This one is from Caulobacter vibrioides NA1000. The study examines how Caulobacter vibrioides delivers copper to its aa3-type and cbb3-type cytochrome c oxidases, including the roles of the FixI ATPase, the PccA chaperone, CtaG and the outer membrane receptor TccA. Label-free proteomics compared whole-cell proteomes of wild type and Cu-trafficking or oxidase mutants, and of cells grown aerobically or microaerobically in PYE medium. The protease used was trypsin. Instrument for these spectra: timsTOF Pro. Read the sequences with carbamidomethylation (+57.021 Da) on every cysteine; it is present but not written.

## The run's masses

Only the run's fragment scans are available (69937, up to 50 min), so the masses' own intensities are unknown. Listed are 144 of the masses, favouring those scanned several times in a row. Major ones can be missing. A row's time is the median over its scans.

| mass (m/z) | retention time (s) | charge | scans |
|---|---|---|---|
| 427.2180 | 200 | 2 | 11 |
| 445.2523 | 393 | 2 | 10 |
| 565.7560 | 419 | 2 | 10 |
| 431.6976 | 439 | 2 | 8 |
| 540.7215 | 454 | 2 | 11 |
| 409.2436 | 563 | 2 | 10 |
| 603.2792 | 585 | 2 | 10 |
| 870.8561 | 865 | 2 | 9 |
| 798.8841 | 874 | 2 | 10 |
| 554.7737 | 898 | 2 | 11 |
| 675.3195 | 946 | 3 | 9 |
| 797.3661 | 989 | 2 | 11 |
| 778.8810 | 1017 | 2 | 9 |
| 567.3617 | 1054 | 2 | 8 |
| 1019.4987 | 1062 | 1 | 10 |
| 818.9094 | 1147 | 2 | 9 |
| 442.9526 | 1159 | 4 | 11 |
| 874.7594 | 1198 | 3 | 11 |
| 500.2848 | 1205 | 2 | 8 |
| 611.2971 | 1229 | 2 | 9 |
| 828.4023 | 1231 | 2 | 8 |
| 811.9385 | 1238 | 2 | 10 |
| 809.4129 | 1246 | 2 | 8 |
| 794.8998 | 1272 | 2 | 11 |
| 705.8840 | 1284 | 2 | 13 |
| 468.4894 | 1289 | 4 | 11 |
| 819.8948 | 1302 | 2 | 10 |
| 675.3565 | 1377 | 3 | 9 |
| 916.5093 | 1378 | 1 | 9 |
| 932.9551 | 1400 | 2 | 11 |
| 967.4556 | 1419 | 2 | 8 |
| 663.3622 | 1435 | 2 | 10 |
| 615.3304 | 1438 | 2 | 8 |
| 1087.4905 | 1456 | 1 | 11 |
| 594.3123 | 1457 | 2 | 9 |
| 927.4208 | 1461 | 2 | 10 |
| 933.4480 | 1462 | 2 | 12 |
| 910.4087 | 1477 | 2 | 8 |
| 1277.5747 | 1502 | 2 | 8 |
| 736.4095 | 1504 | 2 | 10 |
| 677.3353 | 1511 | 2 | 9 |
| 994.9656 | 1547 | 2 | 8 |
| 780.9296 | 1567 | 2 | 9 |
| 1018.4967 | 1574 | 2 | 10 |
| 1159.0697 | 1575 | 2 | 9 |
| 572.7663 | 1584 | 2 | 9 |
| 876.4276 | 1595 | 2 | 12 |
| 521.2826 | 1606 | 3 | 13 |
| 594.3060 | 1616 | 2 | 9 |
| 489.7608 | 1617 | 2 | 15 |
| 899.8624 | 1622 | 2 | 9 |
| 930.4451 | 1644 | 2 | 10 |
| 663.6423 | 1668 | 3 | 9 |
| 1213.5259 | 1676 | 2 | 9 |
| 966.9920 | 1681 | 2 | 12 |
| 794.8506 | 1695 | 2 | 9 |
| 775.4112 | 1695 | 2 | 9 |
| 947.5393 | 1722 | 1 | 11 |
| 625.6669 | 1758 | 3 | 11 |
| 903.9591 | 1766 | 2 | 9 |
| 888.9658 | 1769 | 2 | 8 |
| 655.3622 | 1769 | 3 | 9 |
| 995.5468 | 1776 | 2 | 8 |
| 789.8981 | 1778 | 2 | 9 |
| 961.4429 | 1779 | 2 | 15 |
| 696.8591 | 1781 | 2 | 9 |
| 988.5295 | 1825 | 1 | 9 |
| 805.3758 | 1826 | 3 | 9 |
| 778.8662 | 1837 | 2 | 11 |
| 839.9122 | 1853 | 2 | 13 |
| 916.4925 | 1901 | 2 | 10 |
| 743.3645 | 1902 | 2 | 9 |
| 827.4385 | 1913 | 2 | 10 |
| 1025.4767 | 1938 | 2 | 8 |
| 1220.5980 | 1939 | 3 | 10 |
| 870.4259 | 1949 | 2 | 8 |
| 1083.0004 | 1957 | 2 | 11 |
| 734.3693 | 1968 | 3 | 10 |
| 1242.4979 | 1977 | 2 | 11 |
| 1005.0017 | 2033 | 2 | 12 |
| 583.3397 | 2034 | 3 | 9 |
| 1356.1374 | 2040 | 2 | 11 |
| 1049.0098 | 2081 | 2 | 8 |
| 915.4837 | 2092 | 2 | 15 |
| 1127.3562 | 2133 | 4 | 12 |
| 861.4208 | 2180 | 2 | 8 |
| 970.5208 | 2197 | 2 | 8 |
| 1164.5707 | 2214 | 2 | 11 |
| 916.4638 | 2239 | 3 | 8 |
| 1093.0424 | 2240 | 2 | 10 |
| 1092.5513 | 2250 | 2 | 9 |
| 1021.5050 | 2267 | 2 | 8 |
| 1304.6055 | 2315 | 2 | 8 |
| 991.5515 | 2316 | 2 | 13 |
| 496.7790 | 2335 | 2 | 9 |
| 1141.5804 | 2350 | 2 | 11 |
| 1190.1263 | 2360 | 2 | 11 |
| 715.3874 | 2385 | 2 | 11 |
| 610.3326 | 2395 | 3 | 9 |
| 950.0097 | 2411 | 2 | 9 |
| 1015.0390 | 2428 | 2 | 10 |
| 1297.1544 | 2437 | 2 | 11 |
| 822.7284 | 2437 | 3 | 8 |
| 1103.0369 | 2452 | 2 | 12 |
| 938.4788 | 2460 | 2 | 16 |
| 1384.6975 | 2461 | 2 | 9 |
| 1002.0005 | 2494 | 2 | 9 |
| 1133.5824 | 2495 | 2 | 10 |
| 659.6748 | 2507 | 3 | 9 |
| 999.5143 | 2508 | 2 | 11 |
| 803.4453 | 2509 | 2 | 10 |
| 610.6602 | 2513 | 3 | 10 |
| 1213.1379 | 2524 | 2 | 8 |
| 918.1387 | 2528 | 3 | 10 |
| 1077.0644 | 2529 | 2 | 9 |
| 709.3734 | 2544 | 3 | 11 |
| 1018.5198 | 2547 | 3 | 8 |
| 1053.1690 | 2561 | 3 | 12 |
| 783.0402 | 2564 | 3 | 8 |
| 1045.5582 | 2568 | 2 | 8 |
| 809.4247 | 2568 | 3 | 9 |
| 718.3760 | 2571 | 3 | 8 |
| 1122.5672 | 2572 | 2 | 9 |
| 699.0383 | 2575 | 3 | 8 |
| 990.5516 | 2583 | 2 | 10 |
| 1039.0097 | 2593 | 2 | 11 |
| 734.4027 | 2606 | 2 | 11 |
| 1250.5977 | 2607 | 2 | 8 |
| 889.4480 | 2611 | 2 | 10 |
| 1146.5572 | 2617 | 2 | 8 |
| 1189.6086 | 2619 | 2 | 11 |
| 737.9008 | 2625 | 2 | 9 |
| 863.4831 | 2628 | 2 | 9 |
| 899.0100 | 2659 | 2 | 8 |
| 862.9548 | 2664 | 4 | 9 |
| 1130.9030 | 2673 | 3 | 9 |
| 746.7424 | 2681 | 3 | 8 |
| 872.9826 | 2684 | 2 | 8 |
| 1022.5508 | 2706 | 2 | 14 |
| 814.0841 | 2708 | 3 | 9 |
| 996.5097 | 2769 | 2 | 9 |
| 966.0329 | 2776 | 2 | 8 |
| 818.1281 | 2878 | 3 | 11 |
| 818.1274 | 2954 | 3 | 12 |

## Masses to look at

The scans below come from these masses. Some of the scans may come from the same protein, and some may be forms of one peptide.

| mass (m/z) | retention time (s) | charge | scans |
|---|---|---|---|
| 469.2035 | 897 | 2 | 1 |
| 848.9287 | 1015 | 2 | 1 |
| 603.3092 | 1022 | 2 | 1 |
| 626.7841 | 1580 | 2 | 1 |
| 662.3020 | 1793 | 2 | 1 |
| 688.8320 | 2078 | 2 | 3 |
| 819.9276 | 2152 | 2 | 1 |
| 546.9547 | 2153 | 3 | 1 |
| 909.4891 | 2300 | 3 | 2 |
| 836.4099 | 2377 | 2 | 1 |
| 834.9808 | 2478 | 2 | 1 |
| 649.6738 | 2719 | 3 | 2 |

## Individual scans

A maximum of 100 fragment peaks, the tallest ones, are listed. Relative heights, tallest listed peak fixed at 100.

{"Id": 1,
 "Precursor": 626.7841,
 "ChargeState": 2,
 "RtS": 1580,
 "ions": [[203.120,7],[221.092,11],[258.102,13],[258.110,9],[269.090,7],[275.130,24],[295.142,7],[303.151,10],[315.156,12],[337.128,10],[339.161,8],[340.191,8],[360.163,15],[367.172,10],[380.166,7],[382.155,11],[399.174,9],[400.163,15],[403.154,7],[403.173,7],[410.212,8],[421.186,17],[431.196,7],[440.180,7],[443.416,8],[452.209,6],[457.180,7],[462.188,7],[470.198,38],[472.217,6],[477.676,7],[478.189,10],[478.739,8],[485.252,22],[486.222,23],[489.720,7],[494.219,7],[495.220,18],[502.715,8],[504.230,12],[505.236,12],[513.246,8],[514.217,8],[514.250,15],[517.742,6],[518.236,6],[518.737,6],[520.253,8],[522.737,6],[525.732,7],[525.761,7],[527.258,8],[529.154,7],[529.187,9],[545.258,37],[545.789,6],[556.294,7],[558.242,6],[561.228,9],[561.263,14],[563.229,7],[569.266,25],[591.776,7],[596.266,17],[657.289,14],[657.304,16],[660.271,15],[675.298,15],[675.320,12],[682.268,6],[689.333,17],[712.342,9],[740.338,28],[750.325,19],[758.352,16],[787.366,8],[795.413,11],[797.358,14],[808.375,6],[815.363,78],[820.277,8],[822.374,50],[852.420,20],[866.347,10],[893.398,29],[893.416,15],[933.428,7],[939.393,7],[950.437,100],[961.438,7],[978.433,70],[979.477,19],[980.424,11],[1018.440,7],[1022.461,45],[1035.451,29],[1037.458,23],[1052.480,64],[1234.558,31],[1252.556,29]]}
Fragment assignments: 675.30: y6 | 822.37: y7 | 893.42: y8 | 1022.46: y9 | 561.26: y10^2 | 360.16: b3 | 431.20: b4 | 657.29: y6-H2O | 403.17: y7-NH3^2 | 203.12: a2 | 1252.56: parent
Interpretation: MVEAFEQADGR
Confidence in the match: 0.75
Could also be: nothing close
Protein: Methylmalonyl-CoA mutase (CCNA_02459, A0A0H3C9U4), if the peptide is right

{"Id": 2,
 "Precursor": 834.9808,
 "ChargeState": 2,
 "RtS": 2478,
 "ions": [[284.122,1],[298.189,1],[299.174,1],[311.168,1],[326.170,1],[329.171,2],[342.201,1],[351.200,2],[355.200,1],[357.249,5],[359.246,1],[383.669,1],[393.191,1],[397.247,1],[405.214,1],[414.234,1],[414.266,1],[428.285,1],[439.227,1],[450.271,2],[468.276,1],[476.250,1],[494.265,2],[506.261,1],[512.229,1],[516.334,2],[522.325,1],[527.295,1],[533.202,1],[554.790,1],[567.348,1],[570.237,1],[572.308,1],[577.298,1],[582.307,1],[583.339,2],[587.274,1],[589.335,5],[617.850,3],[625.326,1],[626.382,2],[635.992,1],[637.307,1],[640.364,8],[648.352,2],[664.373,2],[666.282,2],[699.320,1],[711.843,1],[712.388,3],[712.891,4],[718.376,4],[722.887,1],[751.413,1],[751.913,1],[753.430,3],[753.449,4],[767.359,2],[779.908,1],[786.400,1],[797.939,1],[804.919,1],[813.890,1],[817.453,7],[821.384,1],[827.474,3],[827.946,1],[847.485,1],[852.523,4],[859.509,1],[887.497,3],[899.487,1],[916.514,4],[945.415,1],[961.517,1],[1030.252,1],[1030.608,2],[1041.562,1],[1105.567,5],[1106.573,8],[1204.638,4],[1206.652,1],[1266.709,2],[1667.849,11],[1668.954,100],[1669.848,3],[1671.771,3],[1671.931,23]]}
Fragment assignments: 357.25: y3 | 428.29: y4 | 640.36: y6 | 753.45: y7 | 852.52: y8 | 476.25: b4 | 589.34: b5 | 718.38: b6 | 817.45: b7 | 916.51: b8 | 311.17: b3-H2O | 572.31: b5-NH3 | 899.49: b8-NH3 | 648.35: b12-NH3^2 | 1668.95: parent
Interpretation: KAEFIEVVLPDAPLK
Confidence in the match: 0.99
Could also be: nothing close
Protein: histidine kinase (cenK, A0A0H3C509)

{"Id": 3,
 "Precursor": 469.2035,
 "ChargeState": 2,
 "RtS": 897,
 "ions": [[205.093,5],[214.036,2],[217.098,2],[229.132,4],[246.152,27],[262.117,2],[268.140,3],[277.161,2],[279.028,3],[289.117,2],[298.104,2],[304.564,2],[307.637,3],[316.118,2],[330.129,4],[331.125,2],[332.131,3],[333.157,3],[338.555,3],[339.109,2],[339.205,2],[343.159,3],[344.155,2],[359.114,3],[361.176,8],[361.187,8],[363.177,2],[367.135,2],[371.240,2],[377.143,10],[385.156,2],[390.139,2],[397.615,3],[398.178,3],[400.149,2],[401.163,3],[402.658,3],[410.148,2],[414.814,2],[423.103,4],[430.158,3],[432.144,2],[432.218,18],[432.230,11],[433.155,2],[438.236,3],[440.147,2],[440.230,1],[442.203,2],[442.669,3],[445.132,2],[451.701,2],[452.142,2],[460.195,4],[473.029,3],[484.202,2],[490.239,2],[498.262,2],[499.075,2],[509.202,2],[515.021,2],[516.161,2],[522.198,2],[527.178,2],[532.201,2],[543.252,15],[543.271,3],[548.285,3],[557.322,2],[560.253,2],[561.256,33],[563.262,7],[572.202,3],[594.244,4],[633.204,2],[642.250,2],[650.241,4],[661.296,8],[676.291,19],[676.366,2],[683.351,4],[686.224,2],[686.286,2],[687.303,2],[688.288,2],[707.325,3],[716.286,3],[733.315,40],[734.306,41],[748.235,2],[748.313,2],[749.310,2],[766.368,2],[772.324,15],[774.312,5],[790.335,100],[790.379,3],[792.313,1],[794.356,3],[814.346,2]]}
Fragment assignments: 246.15: y2 | 361.19: y3 | 561.26: y5 | 676.29: y6 | 262.12: b3 | 377.14: b4 | 229.13: y2-NH3 | 344.16: y3-NH3 | 543.25: y5-H2O | 330.13: y6-NH3^2 | 460.20: parent-H2O^2
Interpretation: GGFDAEDAR
Confidence in the match: 0.85
Could also be: GGFDEADAR [0.05]; GFGDAEDAR [0.05]
The order of two neighbouring residues is in doubt.
Protein: NADH-dependent flavin oxidoreductase (CCNA_03179, A0A0H3CAY7)

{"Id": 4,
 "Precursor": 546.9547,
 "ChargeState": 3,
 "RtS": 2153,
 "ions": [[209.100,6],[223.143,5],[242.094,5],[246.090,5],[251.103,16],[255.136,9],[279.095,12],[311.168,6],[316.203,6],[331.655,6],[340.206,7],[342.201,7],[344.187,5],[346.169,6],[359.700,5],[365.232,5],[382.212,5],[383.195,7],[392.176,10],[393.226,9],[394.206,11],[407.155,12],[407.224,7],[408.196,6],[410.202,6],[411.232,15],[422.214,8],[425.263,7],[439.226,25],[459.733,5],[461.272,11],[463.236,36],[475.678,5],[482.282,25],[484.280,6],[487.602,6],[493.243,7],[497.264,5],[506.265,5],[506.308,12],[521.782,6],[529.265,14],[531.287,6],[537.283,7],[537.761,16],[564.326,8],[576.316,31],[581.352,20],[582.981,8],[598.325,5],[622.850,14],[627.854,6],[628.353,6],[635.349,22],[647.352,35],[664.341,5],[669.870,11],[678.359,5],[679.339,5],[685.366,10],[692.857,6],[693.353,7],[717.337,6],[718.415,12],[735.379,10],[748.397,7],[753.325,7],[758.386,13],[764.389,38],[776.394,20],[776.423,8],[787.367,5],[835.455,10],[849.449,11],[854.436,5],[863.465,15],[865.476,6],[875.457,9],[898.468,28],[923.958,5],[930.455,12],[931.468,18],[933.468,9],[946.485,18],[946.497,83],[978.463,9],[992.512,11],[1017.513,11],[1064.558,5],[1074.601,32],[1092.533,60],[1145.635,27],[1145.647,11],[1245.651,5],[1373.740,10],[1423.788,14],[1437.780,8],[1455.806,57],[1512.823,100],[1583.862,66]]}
Fragment assignments: 463.24: y5 | 576.32: y6 | 647.35: y7 | 776.39: y8 | 875.46: y9 | 393.23: b4 | 506.31: b5 | 635.35: b6 | 764.39: b7 | 863.47: b8 | 992.51: b9 | 758.39: y8-H2O
Interpretation: ALAHIEEVEALGGMAK
Confidence in the match: 0.99
Could also be: nothing close
Protein: Methylmalonyl-CoA mutase (CCNA_02459, A0A0H3C9U4)
Apparently also in the isolation window: VLIDYAGPNVAKPMHVGHLR (4+, m/z 547.55): 425.26: y3 | 482.28: y4 | 581.35: y5 | 849.45: y7 | 946.50: y8 | 1074.60: y9 | 1145.64: y10 | 1455.81: y13 | 1512.82: y14 | 1583.86: y15

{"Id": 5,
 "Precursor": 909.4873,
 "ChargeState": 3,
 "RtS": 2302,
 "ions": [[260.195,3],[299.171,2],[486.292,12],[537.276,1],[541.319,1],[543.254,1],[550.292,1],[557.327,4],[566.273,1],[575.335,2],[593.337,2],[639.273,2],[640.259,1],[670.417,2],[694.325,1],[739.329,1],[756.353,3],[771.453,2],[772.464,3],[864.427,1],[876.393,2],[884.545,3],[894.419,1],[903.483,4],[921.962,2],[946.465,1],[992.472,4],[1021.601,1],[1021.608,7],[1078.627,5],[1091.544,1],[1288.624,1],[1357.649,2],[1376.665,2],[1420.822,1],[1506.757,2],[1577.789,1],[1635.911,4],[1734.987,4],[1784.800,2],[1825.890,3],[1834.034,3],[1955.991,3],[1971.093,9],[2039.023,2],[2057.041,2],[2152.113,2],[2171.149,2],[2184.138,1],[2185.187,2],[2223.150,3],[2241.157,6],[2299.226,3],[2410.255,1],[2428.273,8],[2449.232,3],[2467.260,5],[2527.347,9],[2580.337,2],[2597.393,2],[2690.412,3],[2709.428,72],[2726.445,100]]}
Fragment assignments: 260.20: y2 | 486.29: y4 | 557.33: y5 | 670.42: y6 | 771.45: y7 | 884.55: y8 | 1021.60: y9 | 1078.63: y10 | 575.34: y11^2 | 1420.82: y14 | 1635.91: y17 | 1734.99: y18 | 1834.03: y19 | 1971.09: y20 | 2185.19: y22 | 2299.23: y23 | 2428.27: y24 | 2527.35: y25 | 299.17: b3 | 756.35: b7 | 992.47: b9 | 1091.54: b10 | 1506.76: b15 | 1577.79: b16 | 921.96: b19^2 | 1955.99: b20 | 2057.04: b21 | 2241.16: b23 | 2467.26: b25 | 2580.34: b26 | 2410.26: y24-H2O | 639.27: b6-H2O | 640.26: b6-NH3 | 739.33: b7-NH3 | 876.39: b8-NH3 | 537.28: b10-H2O^2 | 566.27: b11-NH3^2 | 1288.62: b13-H2O | 1376.67: b14-NH3 | 1825.89: b19-NH3 | 2039.02: b21-H2O | 2152.11: b22-H2O | 2223.15: b23-H2O | 2449.23: b25-H2O | 903.48: parent-H2O^3 | 2726.45: parent
Interpretation: QAVENDVHVVGASSLAAGHLTLAPELK
Confidence in the match: 0.99
Could also be: nothing close
Protein: Methylmalonyl-CoA mutase (CCNA_02459, A0A0H3C9U4)

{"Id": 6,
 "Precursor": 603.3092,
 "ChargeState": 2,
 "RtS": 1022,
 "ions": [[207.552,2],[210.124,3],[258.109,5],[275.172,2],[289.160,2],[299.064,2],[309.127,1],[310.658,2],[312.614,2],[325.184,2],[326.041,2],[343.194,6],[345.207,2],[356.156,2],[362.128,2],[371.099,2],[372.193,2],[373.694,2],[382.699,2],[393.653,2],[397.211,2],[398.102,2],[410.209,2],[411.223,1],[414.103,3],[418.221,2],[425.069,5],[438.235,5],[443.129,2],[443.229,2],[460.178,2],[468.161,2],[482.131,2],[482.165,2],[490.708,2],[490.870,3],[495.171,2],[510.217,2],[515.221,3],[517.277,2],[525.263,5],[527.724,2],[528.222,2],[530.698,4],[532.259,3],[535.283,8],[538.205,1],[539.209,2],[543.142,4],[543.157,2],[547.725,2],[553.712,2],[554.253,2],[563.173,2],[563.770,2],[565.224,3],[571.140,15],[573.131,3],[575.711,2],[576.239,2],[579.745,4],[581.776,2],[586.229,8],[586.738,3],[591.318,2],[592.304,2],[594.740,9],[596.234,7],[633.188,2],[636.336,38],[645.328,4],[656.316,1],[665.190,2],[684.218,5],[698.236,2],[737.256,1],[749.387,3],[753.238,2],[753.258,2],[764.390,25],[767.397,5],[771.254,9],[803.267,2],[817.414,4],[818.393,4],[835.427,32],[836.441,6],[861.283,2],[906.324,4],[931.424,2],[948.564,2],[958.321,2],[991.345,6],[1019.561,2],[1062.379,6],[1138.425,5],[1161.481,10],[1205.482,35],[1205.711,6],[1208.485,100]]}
Fragment assignments: 535.28: y5 | 636.34: y6 | 764.39: y7 | 382.70: y7^2 | 835.43: y8 | 418.22: y8^2 | 1019.56: y10 | 258.11: b3 | 517.28: y5-H2O | 373.69: y7-H2O^2 | 817.41: y8-H2O | 818.39: y8-NH3
Interpretation: ADAIAQTSTTAR
Confidence in the match: 0.99
Could also be: nothing close
Protein: NADH-dependent flavin oxidoreductase (CCNA_03179, A0A0H3CAY7)

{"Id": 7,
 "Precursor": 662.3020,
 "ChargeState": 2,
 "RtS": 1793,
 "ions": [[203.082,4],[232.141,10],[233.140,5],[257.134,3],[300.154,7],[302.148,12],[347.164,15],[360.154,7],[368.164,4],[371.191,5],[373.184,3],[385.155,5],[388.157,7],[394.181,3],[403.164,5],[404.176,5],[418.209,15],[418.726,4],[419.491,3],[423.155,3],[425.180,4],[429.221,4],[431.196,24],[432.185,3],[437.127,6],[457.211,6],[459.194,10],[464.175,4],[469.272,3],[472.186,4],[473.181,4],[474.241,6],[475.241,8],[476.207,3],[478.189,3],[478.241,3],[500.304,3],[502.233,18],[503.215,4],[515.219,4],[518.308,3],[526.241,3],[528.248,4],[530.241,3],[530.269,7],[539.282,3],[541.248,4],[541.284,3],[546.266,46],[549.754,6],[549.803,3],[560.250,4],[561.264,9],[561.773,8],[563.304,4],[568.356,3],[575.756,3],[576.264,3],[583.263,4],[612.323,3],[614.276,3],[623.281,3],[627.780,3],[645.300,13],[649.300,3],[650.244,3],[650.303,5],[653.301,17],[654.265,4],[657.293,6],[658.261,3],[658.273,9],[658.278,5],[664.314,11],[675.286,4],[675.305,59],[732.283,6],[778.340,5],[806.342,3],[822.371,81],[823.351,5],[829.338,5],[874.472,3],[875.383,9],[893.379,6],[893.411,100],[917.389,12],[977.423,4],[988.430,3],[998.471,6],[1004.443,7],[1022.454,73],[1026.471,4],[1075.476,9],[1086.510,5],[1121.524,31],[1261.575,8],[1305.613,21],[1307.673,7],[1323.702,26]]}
Fragment assignments: 232.14: y2 | 347.16: y3 | 418.21: y4 | 546.27: y5 | 675.31: y6 | 822.37: y7 | 893.41: y8 | 1022.45: y9 | 1121.52: y10 | 561.26: y10^2 | 203.08: b2 | 302.15: b3 | 431.20: b4 | 502.23: b5 | 649.30: b6 | 778.34: b7 | 528.25: y5-H2O | 657.29: y6-H2O | 658.28: y6-NH3 | 1004.44: y9-H2O | 503.22: y9-NH3^2 | 474.24: a5 | 653.30: parent-H2O^2 | 300.15: int VEA
Interpretation: AMVEAFEQADGR
Confidence in the match: 0.99
Could also be: nothing close
Protein: Methylmalonyl-CoA mutase (CCNA_02459, A0A0H3C9U4)

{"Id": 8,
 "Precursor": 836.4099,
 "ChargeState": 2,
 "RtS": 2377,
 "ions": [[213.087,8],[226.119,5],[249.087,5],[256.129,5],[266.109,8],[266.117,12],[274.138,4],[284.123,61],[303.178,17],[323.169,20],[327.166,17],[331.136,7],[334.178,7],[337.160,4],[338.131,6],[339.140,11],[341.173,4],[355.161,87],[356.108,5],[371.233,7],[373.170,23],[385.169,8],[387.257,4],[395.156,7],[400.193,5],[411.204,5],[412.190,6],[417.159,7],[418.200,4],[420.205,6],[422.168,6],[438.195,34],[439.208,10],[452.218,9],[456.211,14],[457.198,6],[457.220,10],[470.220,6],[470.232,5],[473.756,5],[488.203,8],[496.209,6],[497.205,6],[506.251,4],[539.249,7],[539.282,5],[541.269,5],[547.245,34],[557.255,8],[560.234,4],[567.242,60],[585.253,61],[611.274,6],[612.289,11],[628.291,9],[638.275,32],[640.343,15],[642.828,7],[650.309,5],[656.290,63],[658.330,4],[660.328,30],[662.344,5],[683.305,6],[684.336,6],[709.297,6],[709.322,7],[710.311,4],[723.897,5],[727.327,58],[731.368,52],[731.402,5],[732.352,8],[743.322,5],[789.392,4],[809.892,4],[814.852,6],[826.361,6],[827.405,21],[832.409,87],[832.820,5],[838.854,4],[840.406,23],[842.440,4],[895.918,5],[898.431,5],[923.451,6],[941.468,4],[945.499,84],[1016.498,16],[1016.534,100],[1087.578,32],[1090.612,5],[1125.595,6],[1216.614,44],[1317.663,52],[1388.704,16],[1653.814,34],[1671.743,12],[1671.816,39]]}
Fragment assignments: 303.18: y3 | 418.20: y4 | 547.25: y5 | 660.33: y6 | 731.37: y7 | 832.41: y8 | 945.50: y9 | 1016.53: y10 | 1087.58: y11 | 1216.61: y12 | 1317.66: y13 | 1388.70: y14 | 213.09: b2 | 284.12: b3 | 355.16: b4 | 456.21: b5 | 585.25: b6 | 656.29: b7 | 727.33: b8 | 840.41: b9 | 941.47: b10 | 1125.60: b12 | 400.19: y4-H2O | 266.12: b3-H2O | 438.20: b5-H2O | 567.24: b6-H2O | 638.28: b7-H2O | 709.32: b8-H2O | 923.45: b10-H2O | 256.13: a3 | 327.17: a4 | 557.26: a6 | 628.29: a7 | 827.41: parent-H2O^2 | 1671.82: parent | 373.17: int AATE
Interpretation: DPAATEAALTALEDGAR
Confidence in the match: 0.99
Could also be: nothing close
Protein: Methylmalonyl-CoA mutase (CCNA_02459, A0A0H3C9U4)

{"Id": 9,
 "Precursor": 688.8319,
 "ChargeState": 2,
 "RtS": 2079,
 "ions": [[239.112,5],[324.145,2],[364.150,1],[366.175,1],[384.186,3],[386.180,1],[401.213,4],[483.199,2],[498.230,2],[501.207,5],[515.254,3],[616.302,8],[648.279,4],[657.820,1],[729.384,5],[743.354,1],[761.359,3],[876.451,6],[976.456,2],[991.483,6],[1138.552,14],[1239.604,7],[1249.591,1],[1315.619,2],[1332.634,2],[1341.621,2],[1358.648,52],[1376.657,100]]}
Fragment assignments: 401.21: y3 | 515.25: y4 | 616.30: y5 | 729.38: y6 | 876.45: y7 | 991.48: y8 | 1138.55: y9 | 1239.60: y10 | 239.11: b2 | 386.18: b3 | 501.21: b4 | 648.28: b5 | 761.36: b6 | 976.46: b8 | 384.19: y3-NH3 | 498.23: y4-NH3 | 483.20: b4-H2O | 743.35: b6-H2O | 1376.66: parent | 364.15: int TFD
Interpretation: HTFDFLTNPER
Confidence in the match: 0.99
Could also be: nothing close
Protein: Heme exporter protein C (ccmC, A0A0H3CD74)

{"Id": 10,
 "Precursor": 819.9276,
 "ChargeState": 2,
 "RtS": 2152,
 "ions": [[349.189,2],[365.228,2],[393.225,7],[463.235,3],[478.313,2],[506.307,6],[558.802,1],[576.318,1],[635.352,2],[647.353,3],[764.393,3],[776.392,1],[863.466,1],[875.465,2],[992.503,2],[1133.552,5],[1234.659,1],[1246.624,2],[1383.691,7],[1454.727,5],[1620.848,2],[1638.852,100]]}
Same neutral mass as scan 4, in a different charge state and at about the same time. Shared peaks include scan 4's b7, b8, b9, y5, y6, y7, y8 and y9.
Fragment assignments: 349.19: y3 | 463.24: y5 | 576.32: y6 | 647.35: y7 | 776.39: y8 | 875.47: y9 | 1133.55: y11 | 1246.62: y12 | 1383.69: y13 | 1454.73: y14 | 393.23: b4 | 506.31: b5 | 635.35: b6 | 764.39: b7 | 863.47: b8 | 992.50: b9 | 365.23: a4 | 478.31: a5 | 1638.85: parent
Interpretation: ALAHIEEVEALGGMAK
Confidence in the match: 0.99
Could also be: nothing close
Protein: Methylmalonyl-CoA mutase (CCNA_02459, A0A0H3C9U4)

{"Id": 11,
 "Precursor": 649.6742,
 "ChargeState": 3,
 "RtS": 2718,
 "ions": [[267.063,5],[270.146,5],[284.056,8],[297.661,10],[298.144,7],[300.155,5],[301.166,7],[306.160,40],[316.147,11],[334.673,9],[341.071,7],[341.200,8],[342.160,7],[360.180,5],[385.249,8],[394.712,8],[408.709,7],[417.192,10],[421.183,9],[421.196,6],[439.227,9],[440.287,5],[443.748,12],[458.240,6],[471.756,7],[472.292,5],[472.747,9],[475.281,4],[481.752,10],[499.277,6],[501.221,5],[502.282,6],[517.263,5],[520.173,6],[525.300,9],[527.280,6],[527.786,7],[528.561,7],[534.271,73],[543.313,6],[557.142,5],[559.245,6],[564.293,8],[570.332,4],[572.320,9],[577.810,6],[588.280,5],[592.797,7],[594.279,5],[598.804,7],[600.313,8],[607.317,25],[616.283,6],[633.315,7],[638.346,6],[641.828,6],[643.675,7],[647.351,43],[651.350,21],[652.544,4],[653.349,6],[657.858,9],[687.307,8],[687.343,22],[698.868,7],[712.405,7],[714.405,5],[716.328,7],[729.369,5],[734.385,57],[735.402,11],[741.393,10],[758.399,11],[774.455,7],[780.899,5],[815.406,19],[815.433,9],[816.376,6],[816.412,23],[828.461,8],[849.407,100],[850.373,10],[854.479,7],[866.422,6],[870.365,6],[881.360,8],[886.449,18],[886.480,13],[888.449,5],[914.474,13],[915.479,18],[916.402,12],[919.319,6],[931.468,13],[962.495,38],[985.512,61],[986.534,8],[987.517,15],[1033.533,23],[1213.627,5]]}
Fragment assignments: 306.16: y2 | 421.18: y3 | 534.27: y4 | 647.35: y5 | 734.39: y6 | 849.41: y7 | 962.50: y8 | 481.75: y8^2 | 1033.53: y9 | 517.26: y9^2 | 687.34: b7 | 815.41: b9 | 914.47: b10 | 985.51: b11 | 1213.63: b13 | 607.32: b13^2 | 472.75: y8-H2O^2 | 915.48: y18-H2O^2 | 270.15: b6-NH3^2 | 598.80: b13-NH3^2 | 641.83: b14-H2O^2 | 698.87: b15-NH3^2 | 886.48: a10 | 643.68: parent-H2O^3 | 300.16: int AID
Interpretation: VKGDVGMAGVAIDSILDMR
Confidence in the match: 0.99
Could also be: nothing close
Protein: Methylmalonyl-CoA mutase (CCNA_02459, A0A0H3C9U4)

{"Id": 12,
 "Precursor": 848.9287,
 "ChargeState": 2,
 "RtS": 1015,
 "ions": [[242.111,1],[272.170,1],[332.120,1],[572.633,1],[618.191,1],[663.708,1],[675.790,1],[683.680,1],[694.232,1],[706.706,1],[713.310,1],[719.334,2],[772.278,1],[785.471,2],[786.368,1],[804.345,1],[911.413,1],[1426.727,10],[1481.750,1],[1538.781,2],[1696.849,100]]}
Fragment assignments: 272.17: y2 | 1426.73: y13 | 1696.85: parent
Interpretation: [+42.0106]-VEPGSPSEDKTQKPR
Confidence in the match: 0.60
Could also be: nothing close
Protein: histidine kinase (cenK, A0A0H3C509), if the peptide is right

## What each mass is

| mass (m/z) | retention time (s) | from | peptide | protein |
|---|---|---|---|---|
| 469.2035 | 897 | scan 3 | GGFDAEDAR | NADH-dependent flavin oxidoreductase (A0A0H3CAY7) |
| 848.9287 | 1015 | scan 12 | [+42.0106]-VEPGSPSEDKTQKPR (uncertain) | cenK, if the peptide is right |
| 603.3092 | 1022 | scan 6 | ADAIAQTSTTAR | NADH-dependent flavin oxidoreductase (A0A0H3CAY7) |
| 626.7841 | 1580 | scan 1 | MVEAFEQADGR (uncertain) | Methylmalonyl-CoA mutase (A0A0H3C9U4), if the peptide is right |
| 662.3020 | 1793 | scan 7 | AMVEAFEQADGR | Methylmalonyl-CoA mutase (A0A0H3C9U4) |
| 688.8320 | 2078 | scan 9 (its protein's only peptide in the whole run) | HTFDFLTNPER | ccmC (rests on one peptide) |
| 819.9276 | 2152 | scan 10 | ALAHIEEVEALGGMAK | Methylmalonyl-CoA mutase (A0A0H3C9U4) |
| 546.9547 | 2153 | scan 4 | ALAHIEEVEALGGMAK | Methylmalonyl-CoA mutase (A0A0H3C9U4) |
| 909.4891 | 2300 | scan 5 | QAVENDVHVVGASSLAAGHLTLAPELK | Methylmalonyl-CoA mutase (A0A0H3C9U4) |
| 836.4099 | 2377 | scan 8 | DPAATEAALTALEDGAR | Methylmalonyl-CoA mutase (A0A0H3C9U4) |
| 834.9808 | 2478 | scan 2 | KAEFIEVVLPDAPLK | cenK |
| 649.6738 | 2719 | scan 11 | VKGDVGMAGVAIDSILDMR | Methylmalonyl-CoA mutase (A0A0H3C9U4) |

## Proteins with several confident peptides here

- Scans 3 and 6: 2 peptides of NADH-dependent flavin oxidoreductase (CCNA_03179, A0A0H3CAY7). These scans cover residues 237-245 and 277-288 of its 425 residues.
- Scans 4, 5, 7, 8, 10 and 11: 5 peptides of Methylmalonyl-CoA mutase (CCNA_02459, A0A0H3C9U4). These scans cover residues 120-138, 409-424, 493-509, 568-579 and 626-652 of its 714 residues. Scan 1 may belong here too.